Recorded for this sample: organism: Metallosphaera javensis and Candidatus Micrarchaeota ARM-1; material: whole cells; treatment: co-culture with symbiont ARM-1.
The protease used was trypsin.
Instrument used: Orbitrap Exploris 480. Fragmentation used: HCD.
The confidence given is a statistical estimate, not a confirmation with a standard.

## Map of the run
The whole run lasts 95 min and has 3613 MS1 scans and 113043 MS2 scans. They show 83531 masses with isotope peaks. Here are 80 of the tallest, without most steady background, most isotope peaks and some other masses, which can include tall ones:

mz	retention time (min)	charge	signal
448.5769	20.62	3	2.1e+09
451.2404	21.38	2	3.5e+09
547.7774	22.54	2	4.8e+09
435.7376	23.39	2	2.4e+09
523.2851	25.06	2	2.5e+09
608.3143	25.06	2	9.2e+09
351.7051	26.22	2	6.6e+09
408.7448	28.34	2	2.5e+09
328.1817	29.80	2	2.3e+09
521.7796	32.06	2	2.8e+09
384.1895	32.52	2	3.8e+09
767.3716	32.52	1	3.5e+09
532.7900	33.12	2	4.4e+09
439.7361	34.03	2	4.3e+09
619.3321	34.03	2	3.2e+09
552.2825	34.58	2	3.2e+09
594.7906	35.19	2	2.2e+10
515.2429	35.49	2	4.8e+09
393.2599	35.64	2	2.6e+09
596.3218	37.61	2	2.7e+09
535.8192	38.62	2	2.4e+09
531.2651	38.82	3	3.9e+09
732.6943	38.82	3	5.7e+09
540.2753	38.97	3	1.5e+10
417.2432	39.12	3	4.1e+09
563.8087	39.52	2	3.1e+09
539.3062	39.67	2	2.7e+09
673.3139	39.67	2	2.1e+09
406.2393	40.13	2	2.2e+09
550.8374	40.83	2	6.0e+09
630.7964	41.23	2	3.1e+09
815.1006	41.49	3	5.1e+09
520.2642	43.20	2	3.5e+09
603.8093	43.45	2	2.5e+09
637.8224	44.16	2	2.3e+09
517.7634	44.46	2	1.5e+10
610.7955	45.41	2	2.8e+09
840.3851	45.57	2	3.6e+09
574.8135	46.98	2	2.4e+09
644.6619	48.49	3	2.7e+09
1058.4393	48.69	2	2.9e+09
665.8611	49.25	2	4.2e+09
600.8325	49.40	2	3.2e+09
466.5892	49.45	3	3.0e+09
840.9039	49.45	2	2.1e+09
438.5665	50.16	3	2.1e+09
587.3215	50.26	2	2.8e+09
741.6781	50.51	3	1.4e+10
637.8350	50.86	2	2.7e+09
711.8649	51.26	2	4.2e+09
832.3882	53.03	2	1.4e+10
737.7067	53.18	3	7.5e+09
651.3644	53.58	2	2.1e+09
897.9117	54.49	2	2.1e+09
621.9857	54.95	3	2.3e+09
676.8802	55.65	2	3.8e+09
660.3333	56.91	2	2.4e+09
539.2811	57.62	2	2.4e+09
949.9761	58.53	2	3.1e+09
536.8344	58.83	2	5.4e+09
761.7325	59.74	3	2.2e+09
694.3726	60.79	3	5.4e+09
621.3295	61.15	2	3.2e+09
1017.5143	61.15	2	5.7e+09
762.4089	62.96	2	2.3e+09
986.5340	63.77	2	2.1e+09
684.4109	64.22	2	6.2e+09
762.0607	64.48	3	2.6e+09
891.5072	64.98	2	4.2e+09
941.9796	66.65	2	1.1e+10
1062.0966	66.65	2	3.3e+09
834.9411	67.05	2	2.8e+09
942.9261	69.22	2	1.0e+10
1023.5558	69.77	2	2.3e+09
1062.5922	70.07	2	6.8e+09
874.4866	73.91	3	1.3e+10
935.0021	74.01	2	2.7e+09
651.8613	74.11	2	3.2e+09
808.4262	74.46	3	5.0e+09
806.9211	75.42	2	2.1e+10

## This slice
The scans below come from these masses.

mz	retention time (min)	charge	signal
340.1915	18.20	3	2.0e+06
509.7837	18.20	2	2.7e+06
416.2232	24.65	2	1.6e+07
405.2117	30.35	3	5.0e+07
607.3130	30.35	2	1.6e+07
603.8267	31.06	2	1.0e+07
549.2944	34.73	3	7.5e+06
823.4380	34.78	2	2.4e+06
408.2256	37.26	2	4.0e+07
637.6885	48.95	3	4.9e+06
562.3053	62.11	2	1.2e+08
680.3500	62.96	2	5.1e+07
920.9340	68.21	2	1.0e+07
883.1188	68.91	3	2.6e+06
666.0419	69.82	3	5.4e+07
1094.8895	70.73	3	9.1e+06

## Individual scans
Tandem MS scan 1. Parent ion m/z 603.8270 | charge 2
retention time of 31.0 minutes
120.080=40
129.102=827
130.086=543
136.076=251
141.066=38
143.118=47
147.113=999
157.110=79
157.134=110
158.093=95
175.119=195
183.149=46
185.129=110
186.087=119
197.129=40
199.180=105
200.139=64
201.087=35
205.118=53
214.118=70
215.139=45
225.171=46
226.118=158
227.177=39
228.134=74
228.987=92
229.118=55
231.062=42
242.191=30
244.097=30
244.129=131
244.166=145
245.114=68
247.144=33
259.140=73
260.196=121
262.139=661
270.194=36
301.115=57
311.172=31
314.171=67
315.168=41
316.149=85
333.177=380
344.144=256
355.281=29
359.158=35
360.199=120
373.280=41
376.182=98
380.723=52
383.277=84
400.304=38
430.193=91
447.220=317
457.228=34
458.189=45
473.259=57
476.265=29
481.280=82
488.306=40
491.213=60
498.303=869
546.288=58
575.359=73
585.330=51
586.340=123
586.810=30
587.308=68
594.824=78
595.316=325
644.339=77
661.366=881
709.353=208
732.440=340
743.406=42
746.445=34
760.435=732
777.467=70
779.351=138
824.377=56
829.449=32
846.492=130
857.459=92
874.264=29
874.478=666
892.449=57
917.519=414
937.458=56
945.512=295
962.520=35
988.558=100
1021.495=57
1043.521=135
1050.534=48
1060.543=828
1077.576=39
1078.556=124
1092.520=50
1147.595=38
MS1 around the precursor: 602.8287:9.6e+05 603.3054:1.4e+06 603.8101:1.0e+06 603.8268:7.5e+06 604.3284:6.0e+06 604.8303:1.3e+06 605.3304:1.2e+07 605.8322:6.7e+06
Annotated peaks:
- y1-H2O, 129.102
- y1-NH3, 130.086
- immonium Y, 136.076
- y1, 147.113
- internal NA-CO, 158.093
- internal NA, 186.087
- internal IL-CO, 199.180
- internal VN, 214.118
- internal IL, 227.177
- internal LD, 229.118
- y2-H2O, 244.129
- y2-NH3, 245.114
- y2, 262.139
- b2, 270.194
- internal NAD, 301.115
- y3-H2O, 315.168
- y3-NH3, 316.149
- y3, 333.177
- a3, 355.281
- b6²⁺, 380.723
- b3, 383.277
- y4-NH3, 430.193
- y4, 447.220
- b8²⁺, 473.259
- b4-NH3, 481.280
- b4, 498.303
- y5, 546.288
- precursor-H2O²⁺, 594.824
- precursor-NH3²⁺, 595.316
- b5-NH3, 644.339
- b5, 661.366
- y6, 709.353
- a6, 732.440
- b6-NH3, 743.406
- b6, 760.435
- y7, 824.377
- b7-NH3, 857.459
- b7, 874.478
- a8, 917.519
- y8, 937.458
- b8, 945.512
- b9-NH3, 1043.521
- b9, 1060.543
Peptide matches: {"RILDYVNADK": "99%"}

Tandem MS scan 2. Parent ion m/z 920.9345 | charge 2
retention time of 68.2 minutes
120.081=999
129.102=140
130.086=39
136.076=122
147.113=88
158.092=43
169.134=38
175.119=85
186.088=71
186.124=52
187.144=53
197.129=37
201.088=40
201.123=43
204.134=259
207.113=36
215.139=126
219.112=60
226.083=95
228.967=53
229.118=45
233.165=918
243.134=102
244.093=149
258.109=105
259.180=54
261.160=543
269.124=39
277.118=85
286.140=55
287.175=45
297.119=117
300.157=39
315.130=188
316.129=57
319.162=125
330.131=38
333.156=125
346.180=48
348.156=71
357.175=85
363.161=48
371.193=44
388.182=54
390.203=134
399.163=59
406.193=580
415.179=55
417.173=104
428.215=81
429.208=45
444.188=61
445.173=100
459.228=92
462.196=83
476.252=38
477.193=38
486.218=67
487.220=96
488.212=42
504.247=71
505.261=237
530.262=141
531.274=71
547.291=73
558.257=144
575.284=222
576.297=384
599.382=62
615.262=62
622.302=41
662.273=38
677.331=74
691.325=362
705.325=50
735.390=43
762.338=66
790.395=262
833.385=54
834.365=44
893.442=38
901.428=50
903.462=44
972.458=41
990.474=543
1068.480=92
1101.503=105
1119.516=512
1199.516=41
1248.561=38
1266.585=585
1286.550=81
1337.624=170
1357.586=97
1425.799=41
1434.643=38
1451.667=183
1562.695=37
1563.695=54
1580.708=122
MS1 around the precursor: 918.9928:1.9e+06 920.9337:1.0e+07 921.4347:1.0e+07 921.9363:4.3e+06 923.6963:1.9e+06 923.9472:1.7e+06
Annotated peaks: no ion series assigned
Peptide matches: no peptide assigned

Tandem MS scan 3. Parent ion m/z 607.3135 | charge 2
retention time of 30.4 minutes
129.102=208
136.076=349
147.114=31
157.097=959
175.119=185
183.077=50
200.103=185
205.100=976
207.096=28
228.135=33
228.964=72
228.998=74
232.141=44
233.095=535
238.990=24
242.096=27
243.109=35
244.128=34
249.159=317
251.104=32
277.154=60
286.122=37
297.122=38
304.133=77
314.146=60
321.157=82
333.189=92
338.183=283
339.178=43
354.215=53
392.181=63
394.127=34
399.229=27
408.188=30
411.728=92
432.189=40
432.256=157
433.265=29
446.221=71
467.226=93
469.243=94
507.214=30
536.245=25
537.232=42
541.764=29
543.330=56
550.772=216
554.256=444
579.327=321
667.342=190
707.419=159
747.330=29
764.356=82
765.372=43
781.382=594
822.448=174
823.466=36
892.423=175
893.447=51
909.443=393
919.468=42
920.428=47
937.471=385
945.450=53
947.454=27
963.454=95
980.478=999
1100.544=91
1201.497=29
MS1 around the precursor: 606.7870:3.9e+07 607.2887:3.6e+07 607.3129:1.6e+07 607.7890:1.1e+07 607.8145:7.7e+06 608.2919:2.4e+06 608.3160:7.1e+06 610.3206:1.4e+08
Annotated peaks:
- immonium Y, 136.076
- y1, 175.119
- y2, 232.141
- a2, 249.159
- b2, 277.154
- y3, 333.189
- y6²⁺, 354.215
- b3, 392.181
- internal YDD, 394.127
- y7²⁺, 411.728
- y4, 432.256
- y8²⁺, 469.243
- b4, 507.214
- y9-H2O²⁺, 541.764
- y9²⁺, 550.772
- y5, 579.327
- y6, 707.419
- b6-H2O, 764.356
- y7, 822.448
- y8-H2O, 919.468
- y8, 937.471
- y9, 1100.544
Peptide matches: {"LYDDKFVTGR": "98%"}

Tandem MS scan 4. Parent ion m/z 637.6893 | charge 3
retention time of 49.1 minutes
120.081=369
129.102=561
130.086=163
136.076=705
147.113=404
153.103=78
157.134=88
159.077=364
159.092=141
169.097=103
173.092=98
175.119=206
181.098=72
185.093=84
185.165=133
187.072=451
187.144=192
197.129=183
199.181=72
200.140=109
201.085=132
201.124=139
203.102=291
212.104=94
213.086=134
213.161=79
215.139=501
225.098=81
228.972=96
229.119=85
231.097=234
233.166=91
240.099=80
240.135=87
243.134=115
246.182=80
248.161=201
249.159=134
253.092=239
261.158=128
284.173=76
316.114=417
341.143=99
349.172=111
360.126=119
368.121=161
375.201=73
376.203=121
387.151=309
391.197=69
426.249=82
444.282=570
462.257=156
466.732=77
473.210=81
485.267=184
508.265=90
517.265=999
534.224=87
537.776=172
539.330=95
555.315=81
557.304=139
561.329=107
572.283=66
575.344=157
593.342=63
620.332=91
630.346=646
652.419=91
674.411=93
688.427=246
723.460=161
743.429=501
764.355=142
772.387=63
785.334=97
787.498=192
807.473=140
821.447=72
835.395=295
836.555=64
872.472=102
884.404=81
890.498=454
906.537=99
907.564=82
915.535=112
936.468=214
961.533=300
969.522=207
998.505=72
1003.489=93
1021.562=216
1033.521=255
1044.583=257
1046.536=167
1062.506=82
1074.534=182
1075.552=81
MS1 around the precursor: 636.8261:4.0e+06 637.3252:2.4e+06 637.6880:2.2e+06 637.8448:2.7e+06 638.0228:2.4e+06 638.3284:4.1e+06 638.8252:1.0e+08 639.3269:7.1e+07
Annotated peaks:
- y1-H2O, 129.102
- y1-NH3, 130.086
- immonium Y, 136.076
- y1, 147.113
- y2, 284.173
- y4, 426.249
- b8²⁺, 466.732
- y5, 539.330
- y6, 652.419
- y7, 723.460
- b6, 764.355
- b7, 835.395
- y9, 907.564
- b9, 1003.489
- a10, 1046.536
- b10, 1074.534
Peptide matches: {"SREVYEAPAALALIAAHK isolated at M+1": "90%"}

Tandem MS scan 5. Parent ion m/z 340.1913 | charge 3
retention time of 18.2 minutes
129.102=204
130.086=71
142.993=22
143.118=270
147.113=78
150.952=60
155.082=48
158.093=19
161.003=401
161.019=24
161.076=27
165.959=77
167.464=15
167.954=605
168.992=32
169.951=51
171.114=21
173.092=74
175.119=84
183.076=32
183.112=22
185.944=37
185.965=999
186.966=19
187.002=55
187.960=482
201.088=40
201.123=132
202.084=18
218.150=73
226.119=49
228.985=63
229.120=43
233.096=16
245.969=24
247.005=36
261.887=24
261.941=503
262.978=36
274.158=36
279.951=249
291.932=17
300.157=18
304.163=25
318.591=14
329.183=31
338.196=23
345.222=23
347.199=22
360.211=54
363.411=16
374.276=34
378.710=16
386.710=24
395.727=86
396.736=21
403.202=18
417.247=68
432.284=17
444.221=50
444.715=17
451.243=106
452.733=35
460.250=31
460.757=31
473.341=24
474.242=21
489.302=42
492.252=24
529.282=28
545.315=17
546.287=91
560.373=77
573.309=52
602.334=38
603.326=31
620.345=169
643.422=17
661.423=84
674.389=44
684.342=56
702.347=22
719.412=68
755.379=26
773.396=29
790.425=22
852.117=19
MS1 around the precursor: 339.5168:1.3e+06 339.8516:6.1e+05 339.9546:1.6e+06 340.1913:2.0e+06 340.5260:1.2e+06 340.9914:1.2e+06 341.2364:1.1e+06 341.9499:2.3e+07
Annotated peaks:
- y1-H2O, 129.102
- y1-NH3, 130.086
- y1, 147.113
- a2, 201.123
- y2, 218.150
- b2, 229.120
- b3, 300.157
- y3-H2O, 329.183
- y6²⁺, 360.211
- y7²⁺, 395.727
- y8-H2O²⁺, 451.243
- y8²⁺, 460.250
- y4, 489.302
- y5-H2O, 602.334
- y5-NH3, 603.326
- y5, 620.345
- y6, 719.412
Peptide matches: {"VEAVMK(+14.02)EAK": "90%"}

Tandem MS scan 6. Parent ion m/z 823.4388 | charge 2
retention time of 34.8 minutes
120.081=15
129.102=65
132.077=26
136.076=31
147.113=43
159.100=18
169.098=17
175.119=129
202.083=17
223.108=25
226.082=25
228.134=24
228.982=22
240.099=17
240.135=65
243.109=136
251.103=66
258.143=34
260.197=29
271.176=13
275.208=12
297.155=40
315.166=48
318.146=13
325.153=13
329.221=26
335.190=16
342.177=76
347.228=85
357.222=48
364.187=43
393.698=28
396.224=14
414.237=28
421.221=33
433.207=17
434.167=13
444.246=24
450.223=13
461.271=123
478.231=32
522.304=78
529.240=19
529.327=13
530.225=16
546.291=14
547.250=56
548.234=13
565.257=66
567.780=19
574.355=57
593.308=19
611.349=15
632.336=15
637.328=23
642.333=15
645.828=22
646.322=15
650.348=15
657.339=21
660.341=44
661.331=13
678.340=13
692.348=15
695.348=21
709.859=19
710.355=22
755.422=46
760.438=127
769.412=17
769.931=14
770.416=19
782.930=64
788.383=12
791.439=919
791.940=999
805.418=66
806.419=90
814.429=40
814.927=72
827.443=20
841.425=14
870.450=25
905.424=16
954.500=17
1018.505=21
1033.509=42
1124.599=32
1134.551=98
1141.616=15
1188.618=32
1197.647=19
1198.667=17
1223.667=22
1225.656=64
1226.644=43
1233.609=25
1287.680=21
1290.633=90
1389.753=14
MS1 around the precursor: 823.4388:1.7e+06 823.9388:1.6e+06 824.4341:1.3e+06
Annotated peaks:
- y1, 175.119
- b2-NH3, 226.082
- b2, 243.109
- b3-NH3, 325.153
- b3, 342.177
- y3-CH4SO, 357.222
- y3, 421.221
- b6, 611.349
- b12-NH3²⁺, 678.340
- y5, 692.348
- precursor-CH4SO²⁺, 791.439
- precursor-CH4SO²⁺+i, 791.940
- precursor-H2O²⁺, 814.429
- precursor-NH3²⁺, 814.927
- y7-NH3, 905.424
- y8-NH3, 1018.505
- y10-NH3, 1188.618
- b11, 1225.656
- y11-NH3, 1287.680
Peptide matches: {"NQVVGIITERDM(+15.99)VR": "75%", "none of these": "25%"}

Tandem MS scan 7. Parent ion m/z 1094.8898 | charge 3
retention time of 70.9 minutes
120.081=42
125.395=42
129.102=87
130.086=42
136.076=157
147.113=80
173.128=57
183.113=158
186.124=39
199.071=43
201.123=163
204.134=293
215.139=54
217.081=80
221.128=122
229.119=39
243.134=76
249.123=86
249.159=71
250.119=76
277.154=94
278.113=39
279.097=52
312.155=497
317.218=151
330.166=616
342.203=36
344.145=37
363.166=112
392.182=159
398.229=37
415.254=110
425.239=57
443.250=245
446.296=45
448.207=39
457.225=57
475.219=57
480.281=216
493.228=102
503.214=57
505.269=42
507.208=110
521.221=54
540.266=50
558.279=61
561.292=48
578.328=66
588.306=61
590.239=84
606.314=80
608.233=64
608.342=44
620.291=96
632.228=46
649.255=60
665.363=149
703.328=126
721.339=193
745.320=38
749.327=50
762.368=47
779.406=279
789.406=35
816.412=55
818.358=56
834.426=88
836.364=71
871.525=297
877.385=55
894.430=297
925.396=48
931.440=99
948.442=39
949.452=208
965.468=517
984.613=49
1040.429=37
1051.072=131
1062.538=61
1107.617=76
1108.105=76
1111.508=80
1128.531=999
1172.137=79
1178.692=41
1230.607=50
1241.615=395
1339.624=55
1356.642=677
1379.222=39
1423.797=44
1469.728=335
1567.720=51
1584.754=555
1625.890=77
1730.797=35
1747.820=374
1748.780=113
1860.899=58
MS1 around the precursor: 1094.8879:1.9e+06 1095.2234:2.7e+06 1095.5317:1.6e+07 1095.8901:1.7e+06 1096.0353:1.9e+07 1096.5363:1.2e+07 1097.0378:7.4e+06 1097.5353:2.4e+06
Annotated peaks: no ion series assigned
Peptide matches: no confident match

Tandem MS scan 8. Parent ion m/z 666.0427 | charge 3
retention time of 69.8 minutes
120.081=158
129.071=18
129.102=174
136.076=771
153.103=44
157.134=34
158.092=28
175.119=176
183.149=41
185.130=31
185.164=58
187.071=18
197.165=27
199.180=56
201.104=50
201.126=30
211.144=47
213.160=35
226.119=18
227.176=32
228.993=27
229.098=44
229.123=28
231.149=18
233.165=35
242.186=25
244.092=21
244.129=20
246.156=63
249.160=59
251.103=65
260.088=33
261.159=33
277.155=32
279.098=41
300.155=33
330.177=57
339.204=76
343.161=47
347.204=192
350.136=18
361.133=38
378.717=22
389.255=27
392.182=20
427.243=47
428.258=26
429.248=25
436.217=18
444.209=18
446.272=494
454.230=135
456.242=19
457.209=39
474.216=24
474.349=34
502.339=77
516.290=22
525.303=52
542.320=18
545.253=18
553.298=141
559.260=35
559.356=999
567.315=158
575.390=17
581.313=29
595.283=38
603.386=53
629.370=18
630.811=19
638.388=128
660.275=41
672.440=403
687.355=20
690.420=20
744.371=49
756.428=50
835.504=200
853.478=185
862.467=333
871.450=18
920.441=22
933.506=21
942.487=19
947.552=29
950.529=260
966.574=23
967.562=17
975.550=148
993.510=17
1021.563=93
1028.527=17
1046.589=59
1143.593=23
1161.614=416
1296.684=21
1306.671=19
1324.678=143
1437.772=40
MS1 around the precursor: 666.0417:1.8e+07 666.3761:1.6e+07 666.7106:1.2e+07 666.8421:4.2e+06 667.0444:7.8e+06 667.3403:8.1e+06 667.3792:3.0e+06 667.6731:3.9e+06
Annotated peaks:
- immonium F, 120.081
- immonium Y, 136.076
- internal LA-CO, 157.134
- y1-NH3, 158.092
- y1, 175.119
- internal LA, 185.130
- internal IV-CO, 185.164
- internal AD, 187.071
- internal II-CO, 199.180
- internal IV, 213.160
- internal II, 227.176
- internal IF-CO, 233.165
- b2, 242.186
- y2, 246.156
- internal YI-CO, 249.160
- internal DY-CO, 251.103
- internal SGD, 260.088
- internal IF, 261.159
- internal YI, 277.155
- internal DY, 279.098
- internal DLA, 300.155
- y3-NH3, 330.177
- y3, 347.204
- internal ADY, 350.136
- internal TSGD, 361.133
- b3, 389.255
- internal DYI, 392.182
- y4-H2O, 428.258
- y4-NH3, 429.248
- y4, 446.272
- b4, 502.339
- y5, 559.356
- a5, 575.390
- b11²⁺, 581.313
- b5, 603.386
- y6, 672.440
- b6, 690.420
- y7, 835.504
- b8, 862.467
- y8-NH3, 933.506
- a9, 947.552
- y8, 950.529
- b9, 975.550
- y9, 1021.563
- b10, 1046.589
- b11, 1161.614
- a12, 1296.684
- b12-H2O, 1306.671
- b12, 1324.678
- b13, 1437.772
Peptide matches: {"KIFITSGDLADYIIVTAR": "99%"}

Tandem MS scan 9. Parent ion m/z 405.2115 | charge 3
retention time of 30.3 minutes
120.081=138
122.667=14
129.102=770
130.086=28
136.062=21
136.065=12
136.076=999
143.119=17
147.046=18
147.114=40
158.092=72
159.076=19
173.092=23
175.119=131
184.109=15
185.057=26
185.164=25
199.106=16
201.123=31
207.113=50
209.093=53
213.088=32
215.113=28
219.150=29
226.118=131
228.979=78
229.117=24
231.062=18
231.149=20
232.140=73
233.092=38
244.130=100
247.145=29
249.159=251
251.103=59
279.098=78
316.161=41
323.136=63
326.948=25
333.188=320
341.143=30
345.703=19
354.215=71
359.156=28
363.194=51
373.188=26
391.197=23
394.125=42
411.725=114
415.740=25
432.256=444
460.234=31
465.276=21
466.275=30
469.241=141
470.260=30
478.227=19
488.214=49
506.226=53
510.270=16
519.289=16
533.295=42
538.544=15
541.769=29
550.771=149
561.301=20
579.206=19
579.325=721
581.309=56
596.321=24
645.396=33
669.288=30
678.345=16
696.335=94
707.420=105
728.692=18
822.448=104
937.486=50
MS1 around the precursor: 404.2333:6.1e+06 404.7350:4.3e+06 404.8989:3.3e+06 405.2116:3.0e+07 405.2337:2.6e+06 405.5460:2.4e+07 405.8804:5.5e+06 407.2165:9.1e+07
The same neutral mass as scan 3, at another charge and at about the same time. Shared peaks include scan 3's y4, y5, y6, y6²⁺, y7, y7²⁺, y8²⁺ and y9²⁺.
Annotated peaks:
- immonium F, 120.081
- immonium Y, 136.076
- y1-NH3, 158.092
- internal TG, 159.076
- y1, 175.119
- internal VT, 201.123
- y2-NH3, 215.113
- internal FV-CO, 219.150
- internal DD, 231.062
- y2, 232.140
- internal DK, 244.130
- internal FV, 247.145
- a2, 249.159
- internal YD-CO, 251.103
- internal YD, 279.098
- y3-NH3, 316.161
- y3, 333.188
- y6-NH3²⁺, 345.703
- y6²⁺, 354.215
- internal DDK, 359.156
- internal DKF, 391.197
- internal YDD, 394.125
- y7²⁺, 411.725
- y4, 432.256
- y8-H2O²⁺, 460.234
- y8²⁺, 469.241
- internal DDKF, 506.226
- y9-H2O²⁺, 541.769
- y9²⁺, 550.771
- y5, 579.325
- y6, 707.420
- y7, 822.448
Peptide matches: {"LYDDKFVTGR": "98%"}

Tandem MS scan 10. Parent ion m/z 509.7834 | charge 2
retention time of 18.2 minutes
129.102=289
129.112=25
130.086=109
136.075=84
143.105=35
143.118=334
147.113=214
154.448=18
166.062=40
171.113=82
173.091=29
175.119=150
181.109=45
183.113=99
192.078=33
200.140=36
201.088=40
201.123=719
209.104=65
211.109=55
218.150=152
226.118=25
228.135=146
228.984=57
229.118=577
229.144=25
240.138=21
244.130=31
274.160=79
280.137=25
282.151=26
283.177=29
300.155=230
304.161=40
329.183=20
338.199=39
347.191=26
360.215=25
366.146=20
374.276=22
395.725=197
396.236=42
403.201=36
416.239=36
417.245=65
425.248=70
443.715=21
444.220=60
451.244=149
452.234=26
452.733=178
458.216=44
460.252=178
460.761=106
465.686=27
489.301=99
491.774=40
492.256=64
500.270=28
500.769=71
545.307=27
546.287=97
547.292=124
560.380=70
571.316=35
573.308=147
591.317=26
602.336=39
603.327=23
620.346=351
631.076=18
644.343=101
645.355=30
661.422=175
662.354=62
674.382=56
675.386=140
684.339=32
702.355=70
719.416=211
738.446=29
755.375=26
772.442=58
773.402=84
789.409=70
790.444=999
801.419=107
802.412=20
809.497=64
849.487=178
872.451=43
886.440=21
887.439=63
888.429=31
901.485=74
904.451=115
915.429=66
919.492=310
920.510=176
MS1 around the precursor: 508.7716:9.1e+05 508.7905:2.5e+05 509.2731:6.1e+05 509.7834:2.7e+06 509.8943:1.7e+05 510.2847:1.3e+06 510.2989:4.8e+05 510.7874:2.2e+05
Same neutral mass as scan 5, at another charge and at about the same time. Recurring here: that scan's y1, y2, y4, y5, y6, y6²⁺, y7²⁺ and y8²⁺.
Annotated peaks:
- y1-H2O, 129.102
- y1-NH3, 130.086
- internal AV-CO, 143.118
- y1, 147.113
- internal AV, 171.113
- internal EA-CO, 173.091
- y2-H2O, 200.140
- internal EA, 201.088
- a2, 201.123
- b2-H2O, 211.109
- y2, 218.150
- b2, 229.118
- internal MK(+14.02), 274.160
- b3, 300.155
- y3-H2O, 329.183
- y3, 347.191
- y6²⁺, 360.215
- y7²⁺, 395.725
- internal MK(+14.02)E, 403.201
- y8-H2O²⁺, 451.244
- y8²⁺, 460.252
- y4, 489.301
- precursor-H2O²⁺, 500.769
- y5-H2O, 602.336
- y5-NH3, 603.327
- y5, 620.346
- y6, 719.416
- y7-H2O, 772.442
- y7, 790.444
- b7, 801.419
- b8, 872.451
- y8-H2O, 901.485
- y8, 919.492
Peptide matches: {"VEAVMK(+14.02)EAK": "90%"}

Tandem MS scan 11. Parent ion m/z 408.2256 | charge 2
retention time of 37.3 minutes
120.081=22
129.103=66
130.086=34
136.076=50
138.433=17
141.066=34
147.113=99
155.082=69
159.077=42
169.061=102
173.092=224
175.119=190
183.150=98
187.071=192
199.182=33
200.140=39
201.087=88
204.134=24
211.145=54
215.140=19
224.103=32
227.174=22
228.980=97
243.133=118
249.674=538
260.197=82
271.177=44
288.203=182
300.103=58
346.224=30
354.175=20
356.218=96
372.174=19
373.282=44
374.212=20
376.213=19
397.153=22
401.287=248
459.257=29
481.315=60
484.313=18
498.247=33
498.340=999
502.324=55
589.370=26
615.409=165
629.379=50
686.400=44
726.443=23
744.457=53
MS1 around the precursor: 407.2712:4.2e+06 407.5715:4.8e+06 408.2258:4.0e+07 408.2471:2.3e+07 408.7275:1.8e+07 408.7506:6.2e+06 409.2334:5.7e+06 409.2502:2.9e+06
Annotated peaks:
- a2, 159.077
- b2-H2O, 169.061
- y1, 175.119
- internal PL-CO, 183.150
- b2, 187.071
- internal LI-CO, 199.182
- internal PL, 211.145
- internal LI, 227.174
- y4²⁺, 249.674
- y2-NH3, 271.177
- y2, 288.203
- b3-H2O, 300.103
- b4-H2O, 397.153
- y3, 401.287
- y4-NH3, 481.315
- y4, 498.340
- y5, 629.379
- y6, 686.400
Peptide matches: {"EGMPLIR": "99%"}

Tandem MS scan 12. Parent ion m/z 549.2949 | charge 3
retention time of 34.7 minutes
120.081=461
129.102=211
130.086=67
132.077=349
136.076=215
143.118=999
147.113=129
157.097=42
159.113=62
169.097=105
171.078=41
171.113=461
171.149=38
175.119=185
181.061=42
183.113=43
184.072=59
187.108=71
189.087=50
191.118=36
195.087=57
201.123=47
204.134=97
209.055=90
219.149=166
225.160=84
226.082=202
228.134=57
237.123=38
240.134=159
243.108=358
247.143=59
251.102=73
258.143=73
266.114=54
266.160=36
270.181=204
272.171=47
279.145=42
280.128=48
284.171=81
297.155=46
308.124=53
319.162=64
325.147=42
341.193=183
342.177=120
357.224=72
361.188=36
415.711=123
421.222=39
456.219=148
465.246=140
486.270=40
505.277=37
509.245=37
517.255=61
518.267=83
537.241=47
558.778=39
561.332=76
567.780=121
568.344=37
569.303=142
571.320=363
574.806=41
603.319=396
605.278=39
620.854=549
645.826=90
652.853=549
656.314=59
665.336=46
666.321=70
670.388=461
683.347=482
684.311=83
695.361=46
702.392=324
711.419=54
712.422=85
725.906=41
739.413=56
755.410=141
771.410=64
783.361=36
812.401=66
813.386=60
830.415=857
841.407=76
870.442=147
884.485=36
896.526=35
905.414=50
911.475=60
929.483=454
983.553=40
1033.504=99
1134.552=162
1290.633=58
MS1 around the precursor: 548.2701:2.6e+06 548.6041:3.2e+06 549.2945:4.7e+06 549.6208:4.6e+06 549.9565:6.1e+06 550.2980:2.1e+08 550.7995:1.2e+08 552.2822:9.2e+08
Annotated peaks:
- y1, 175.119
- b2-NH3, 226.082
- b2, 243.108
- b3-NH3, 325.147
- b3, 342.177
- y3-CH4SO, 357.224
- y3, 421.222
- y8-CH4SO²⁺, 486.270
- y8²⁺, 518.267
- y10-CH4SO²⁺, 571.320
- y9²⁺, 574.806
- y10²⁺, 603.319
- y11-CH4SO²⁺, 620.854
- y11²⁺, 652.853
- y12-CH4SO²⁺, 670.388
- y12²⁺, 702.392
- y7-NH3, 905.414
Peptide matches: {"NQVVGIITERDM(+15.99)VR": "95%"}

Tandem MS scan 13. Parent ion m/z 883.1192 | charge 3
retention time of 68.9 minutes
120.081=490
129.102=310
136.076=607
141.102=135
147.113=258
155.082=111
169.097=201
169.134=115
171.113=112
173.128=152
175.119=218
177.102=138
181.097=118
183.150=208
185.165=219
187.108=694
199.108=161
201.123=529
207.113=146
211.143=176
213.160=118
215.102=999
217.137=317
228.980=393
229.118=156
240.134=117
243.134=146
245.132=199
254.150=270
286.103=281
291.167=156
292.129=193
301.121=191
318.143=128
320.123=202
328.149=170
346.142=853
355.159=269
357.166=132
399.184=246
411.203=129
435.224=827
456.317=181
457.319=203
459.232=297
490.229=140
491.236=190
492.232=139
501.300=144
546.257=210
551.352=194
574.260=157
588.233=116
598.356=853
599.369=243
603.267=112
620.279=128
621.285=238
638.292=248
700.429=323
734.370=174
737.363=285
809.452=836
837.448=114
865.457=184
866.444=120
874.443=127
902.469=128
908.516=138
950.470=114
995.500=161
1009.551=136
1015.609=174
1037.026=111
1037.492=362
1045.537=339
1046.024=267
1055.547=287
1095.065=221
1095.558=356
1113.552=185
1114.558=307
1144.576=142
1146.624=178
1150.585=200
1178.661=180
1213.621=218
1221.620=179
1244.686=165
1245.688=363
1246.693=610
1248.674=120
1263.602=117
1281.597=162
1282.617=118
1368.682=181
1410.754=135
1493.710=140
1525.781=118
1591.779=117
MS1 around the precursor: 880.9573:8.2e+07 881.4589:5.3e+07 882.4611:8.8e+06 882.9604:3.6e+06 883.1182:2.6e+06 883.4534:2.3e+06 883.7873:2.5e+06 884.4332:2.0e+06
Annotated peaks:
- y1-H2O, 129.102
- y1, 147.113
- a2, 187.108
- b2, 215.102
- y3, 291.167
- a3, 318.143
- b3, 346.142
- b4, 459.232
- y5, 501.300
- y6, 598.356
- y8, 809.452
- y17²⁺, 902.469
- y9, 908.516
- y10, 1009.551
- y20-NH3²⁺, 1037.026
- y20²⁺, 1045.537
- y21²⁺, 1095.065
- y21²⁺+i, 1095.558
- b21-H2O²⁺, 1113.552
- y11, 1146.624
- b13-H2O, 1368.682
Peptide matches: {"DVMIVTNALNDSLDHTVPNPPLGSK": "99%"}

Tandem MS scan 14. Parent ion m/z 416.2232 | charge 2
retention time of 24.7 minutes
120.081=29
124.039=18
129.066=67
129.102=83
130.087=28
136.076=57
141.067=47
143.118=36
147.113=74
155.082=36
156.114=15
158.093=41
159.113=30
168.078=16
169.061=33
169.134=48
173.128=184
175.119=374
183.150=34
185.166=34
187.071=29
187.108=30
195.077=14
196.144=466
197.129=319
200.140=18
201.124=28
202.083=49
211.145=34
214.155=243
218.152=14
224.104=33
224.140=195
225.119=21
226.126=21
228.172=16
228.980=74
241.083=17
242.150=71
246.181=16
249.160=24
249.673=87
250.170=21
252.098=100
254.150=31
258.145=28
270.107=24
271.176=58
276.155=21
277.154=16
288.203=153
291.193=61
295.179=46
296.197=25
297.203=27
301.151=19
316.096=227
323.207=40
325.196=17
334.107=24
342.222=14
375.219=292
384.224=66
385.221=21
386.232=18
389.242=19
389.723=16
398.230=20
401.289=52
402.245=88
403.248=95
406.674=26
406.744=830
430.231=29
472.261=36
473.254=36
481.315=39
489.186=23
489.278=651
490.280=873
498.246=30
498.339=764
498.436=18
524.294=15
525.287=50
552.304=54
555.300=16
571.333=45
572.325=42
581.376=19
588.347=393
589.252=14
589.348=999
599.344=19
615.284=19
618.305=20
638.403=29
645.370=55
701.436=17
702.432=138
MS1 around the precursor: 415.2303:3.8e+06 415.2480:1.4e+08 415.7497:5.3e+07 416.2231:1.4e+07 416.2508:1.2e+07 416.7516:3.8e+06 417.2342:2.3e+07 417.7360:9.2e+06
Relative to scan 11, this peptide measures about 16.00 Da heavier. The peaks in common include scan 11's b2, y1, y2, y3, y4 and y4²⁺. Moved by the same mass: that scan's y5 to 645.370.
Annotated peaks:
- y1-NH3, 158.093
- b2-H2O, 169.061
- y1, 175.119
- b2, 187.071
- y4²⁺, 249.673
- b3-CH4SO, 270.107
- y2-NH3, 271.176
- y2, 288.203
- b3-H2O, 316.096
- b3, 334.107
- precursor-CH4SO²⁺, 384.224
- y3, 401.289
- y4-NH3, 481.315
- y4, 498.339
- y5-CH4SO, 581.376
- y5, 645.370
Peptide matches: {"EGM(+15.99)PLIR": "98%"}

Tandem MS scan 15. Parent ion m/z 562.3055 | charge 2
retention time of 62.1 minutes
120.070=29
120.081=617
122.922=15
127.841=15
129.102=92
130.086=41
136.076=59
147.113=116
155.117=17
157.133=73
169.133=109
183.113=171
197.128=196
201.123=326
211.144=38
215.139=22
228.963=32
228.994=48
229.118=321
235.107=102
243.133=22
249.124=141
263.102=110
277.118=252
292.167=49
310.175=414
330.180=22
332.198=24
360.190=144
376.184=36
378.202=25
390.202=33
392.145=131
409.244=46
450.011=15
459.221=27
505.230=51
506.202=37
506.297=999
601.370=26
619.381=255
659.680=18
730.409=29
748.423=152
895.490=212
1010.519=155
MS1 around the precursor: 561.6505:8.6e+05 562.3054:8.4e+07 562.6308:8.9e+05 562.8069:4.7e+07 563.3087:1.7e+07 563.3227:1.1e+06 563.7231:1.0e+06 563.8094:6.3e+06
Annotated peaks:
- immonium F, 120.081
- y1-H2O, 129.102
- y1-NH3, 130.086
- immonium Y, 136.076
- y1, 147.113
- internal PV-CO, 169.133
- internal PV, 197.128
- a2, 201.123
- internal IP, 211.144
- internal EI-CO, 215.139
- b2, 229.118
- internal DF-CO, 235.107
- internal EI, 243.133
- internal FE-CO, 249.124
- internal DF, 263.102
- internal FE, 277.118
- y2-H2O, 292.167
- y2, 310.175
- internal PVY, 360.190
- b3, 376.184
- internal FEI, 390.202
- internal DFE, 392.145
- y3, 409.244
- b4, 505.230
- y4, 506.297
- y5, 619.381
- y6-H2O, 730.409
- y6, 748.423
- y7, 895.490
- y8, 1010.519
Peptide matches: {"LDFEIPVYK": "99%"}

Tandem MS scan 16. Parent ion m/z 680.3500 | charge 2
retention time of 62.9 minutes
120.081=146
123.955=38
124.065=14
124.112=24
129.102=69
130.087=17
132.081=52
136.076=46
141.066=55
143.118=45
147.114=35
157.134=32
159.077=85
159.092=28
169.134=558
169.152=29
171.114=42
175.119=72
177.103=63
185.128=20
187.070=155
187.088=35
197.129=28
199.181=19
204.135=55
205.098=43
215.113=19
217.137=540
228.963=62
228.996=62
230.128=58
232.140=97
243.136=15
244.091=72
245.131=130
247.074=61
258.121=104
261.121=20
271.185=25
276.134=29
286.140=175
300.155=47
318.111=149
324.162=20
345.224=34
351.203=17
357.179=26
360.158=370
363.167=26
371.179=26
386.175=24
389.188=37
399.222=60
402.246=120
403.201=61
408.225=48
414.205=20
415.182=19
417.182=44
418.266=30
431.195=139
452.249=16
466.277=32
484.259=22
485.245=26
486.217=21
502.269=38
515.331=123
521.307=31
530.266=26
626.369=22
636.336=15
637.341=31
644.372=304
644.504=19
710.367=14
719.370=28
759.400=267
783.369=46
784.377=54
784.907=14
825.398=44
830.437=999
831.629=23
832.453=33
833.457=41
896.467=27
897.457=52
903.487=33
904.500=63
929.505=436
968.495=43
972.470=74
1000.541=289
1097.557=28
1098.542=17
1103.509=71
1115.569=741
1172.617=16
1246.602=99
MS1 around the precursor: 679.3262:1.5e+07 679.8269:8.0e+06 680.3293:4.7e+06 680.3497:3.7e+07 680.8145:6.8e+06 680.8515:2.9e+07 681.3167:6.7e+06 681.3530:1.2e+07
Annotated peaks:
- internal AV-CO, 143.118
- internal AV, 171.114
- y1, 175.119
- y2-NH3, 215.113
- a2, 217.137
- y2, 232.140
- internal EL, 243.136
- b2, 245.131
- internal MD, 247.074
- internal DAV, 286.140
- internal ELG, 300.155
- internal MDA, 318.111
- y3, 345.224
- internal DAVA, 357.179
- b3, 360.158
- y4, 402.246
- a4, 403.201
- internal VADE, 415.182
- internal MDAV, 417.182
- b4, 431.195
- a5, 502.269
- y5, 515.331
- b5, 530.266
- y6, 644.372
- y7, 759.400
- y8, 830.437
- y9, 929.505
- y10, 1000.541
- y11-H2O, 1097.557
- y11-NH3, 1098.542
- y11, 1115.569
- y12, 1246.602
Peptide matches: {"LMDAVADELGLGR": "99%"}
Likely interfering peptide: GEGFALM(+15.99)DLGFGK, charge 2, m/z 679.33; its peaks: y1 147.114, b2 187.070, y2 204.135, b3 244.091, y3 351.203, y4 408.225, y5 521.307, y6 636.336, y7 783.369

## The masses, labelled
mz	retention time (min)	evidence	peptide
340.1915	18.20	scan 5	VEAVMK(+14.02)EAK
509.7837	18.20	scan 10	VEAVMK(+14.02)EAK
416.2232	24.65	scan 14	EGM(+15.99)PLIR
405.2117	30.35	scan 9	LYDDKFVTGR
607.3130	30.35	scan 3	LYDDKFVTGR
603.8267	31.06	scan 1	RILDYVNADK
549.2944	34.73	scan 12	NQVVGIITERDM(+15.99)VR
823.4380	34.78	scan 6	NQVVGIITERDM(+15.99)VR (uncertain)
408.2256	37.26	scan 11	EGMPLIR
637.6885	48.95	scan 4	SREVYEAPAALALIAAHK isolated at M+1
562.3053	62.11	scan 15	LDFEIPVYK
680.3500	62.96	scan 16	LMDAVADELGLGR
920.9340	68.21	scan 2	not assigned
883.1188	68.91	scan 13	DVMIVTNALNDSLDHTVPNPPLGSK
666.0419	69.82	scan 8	KIFITSGDLADYIIVTAR
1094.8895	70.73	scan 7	not assigned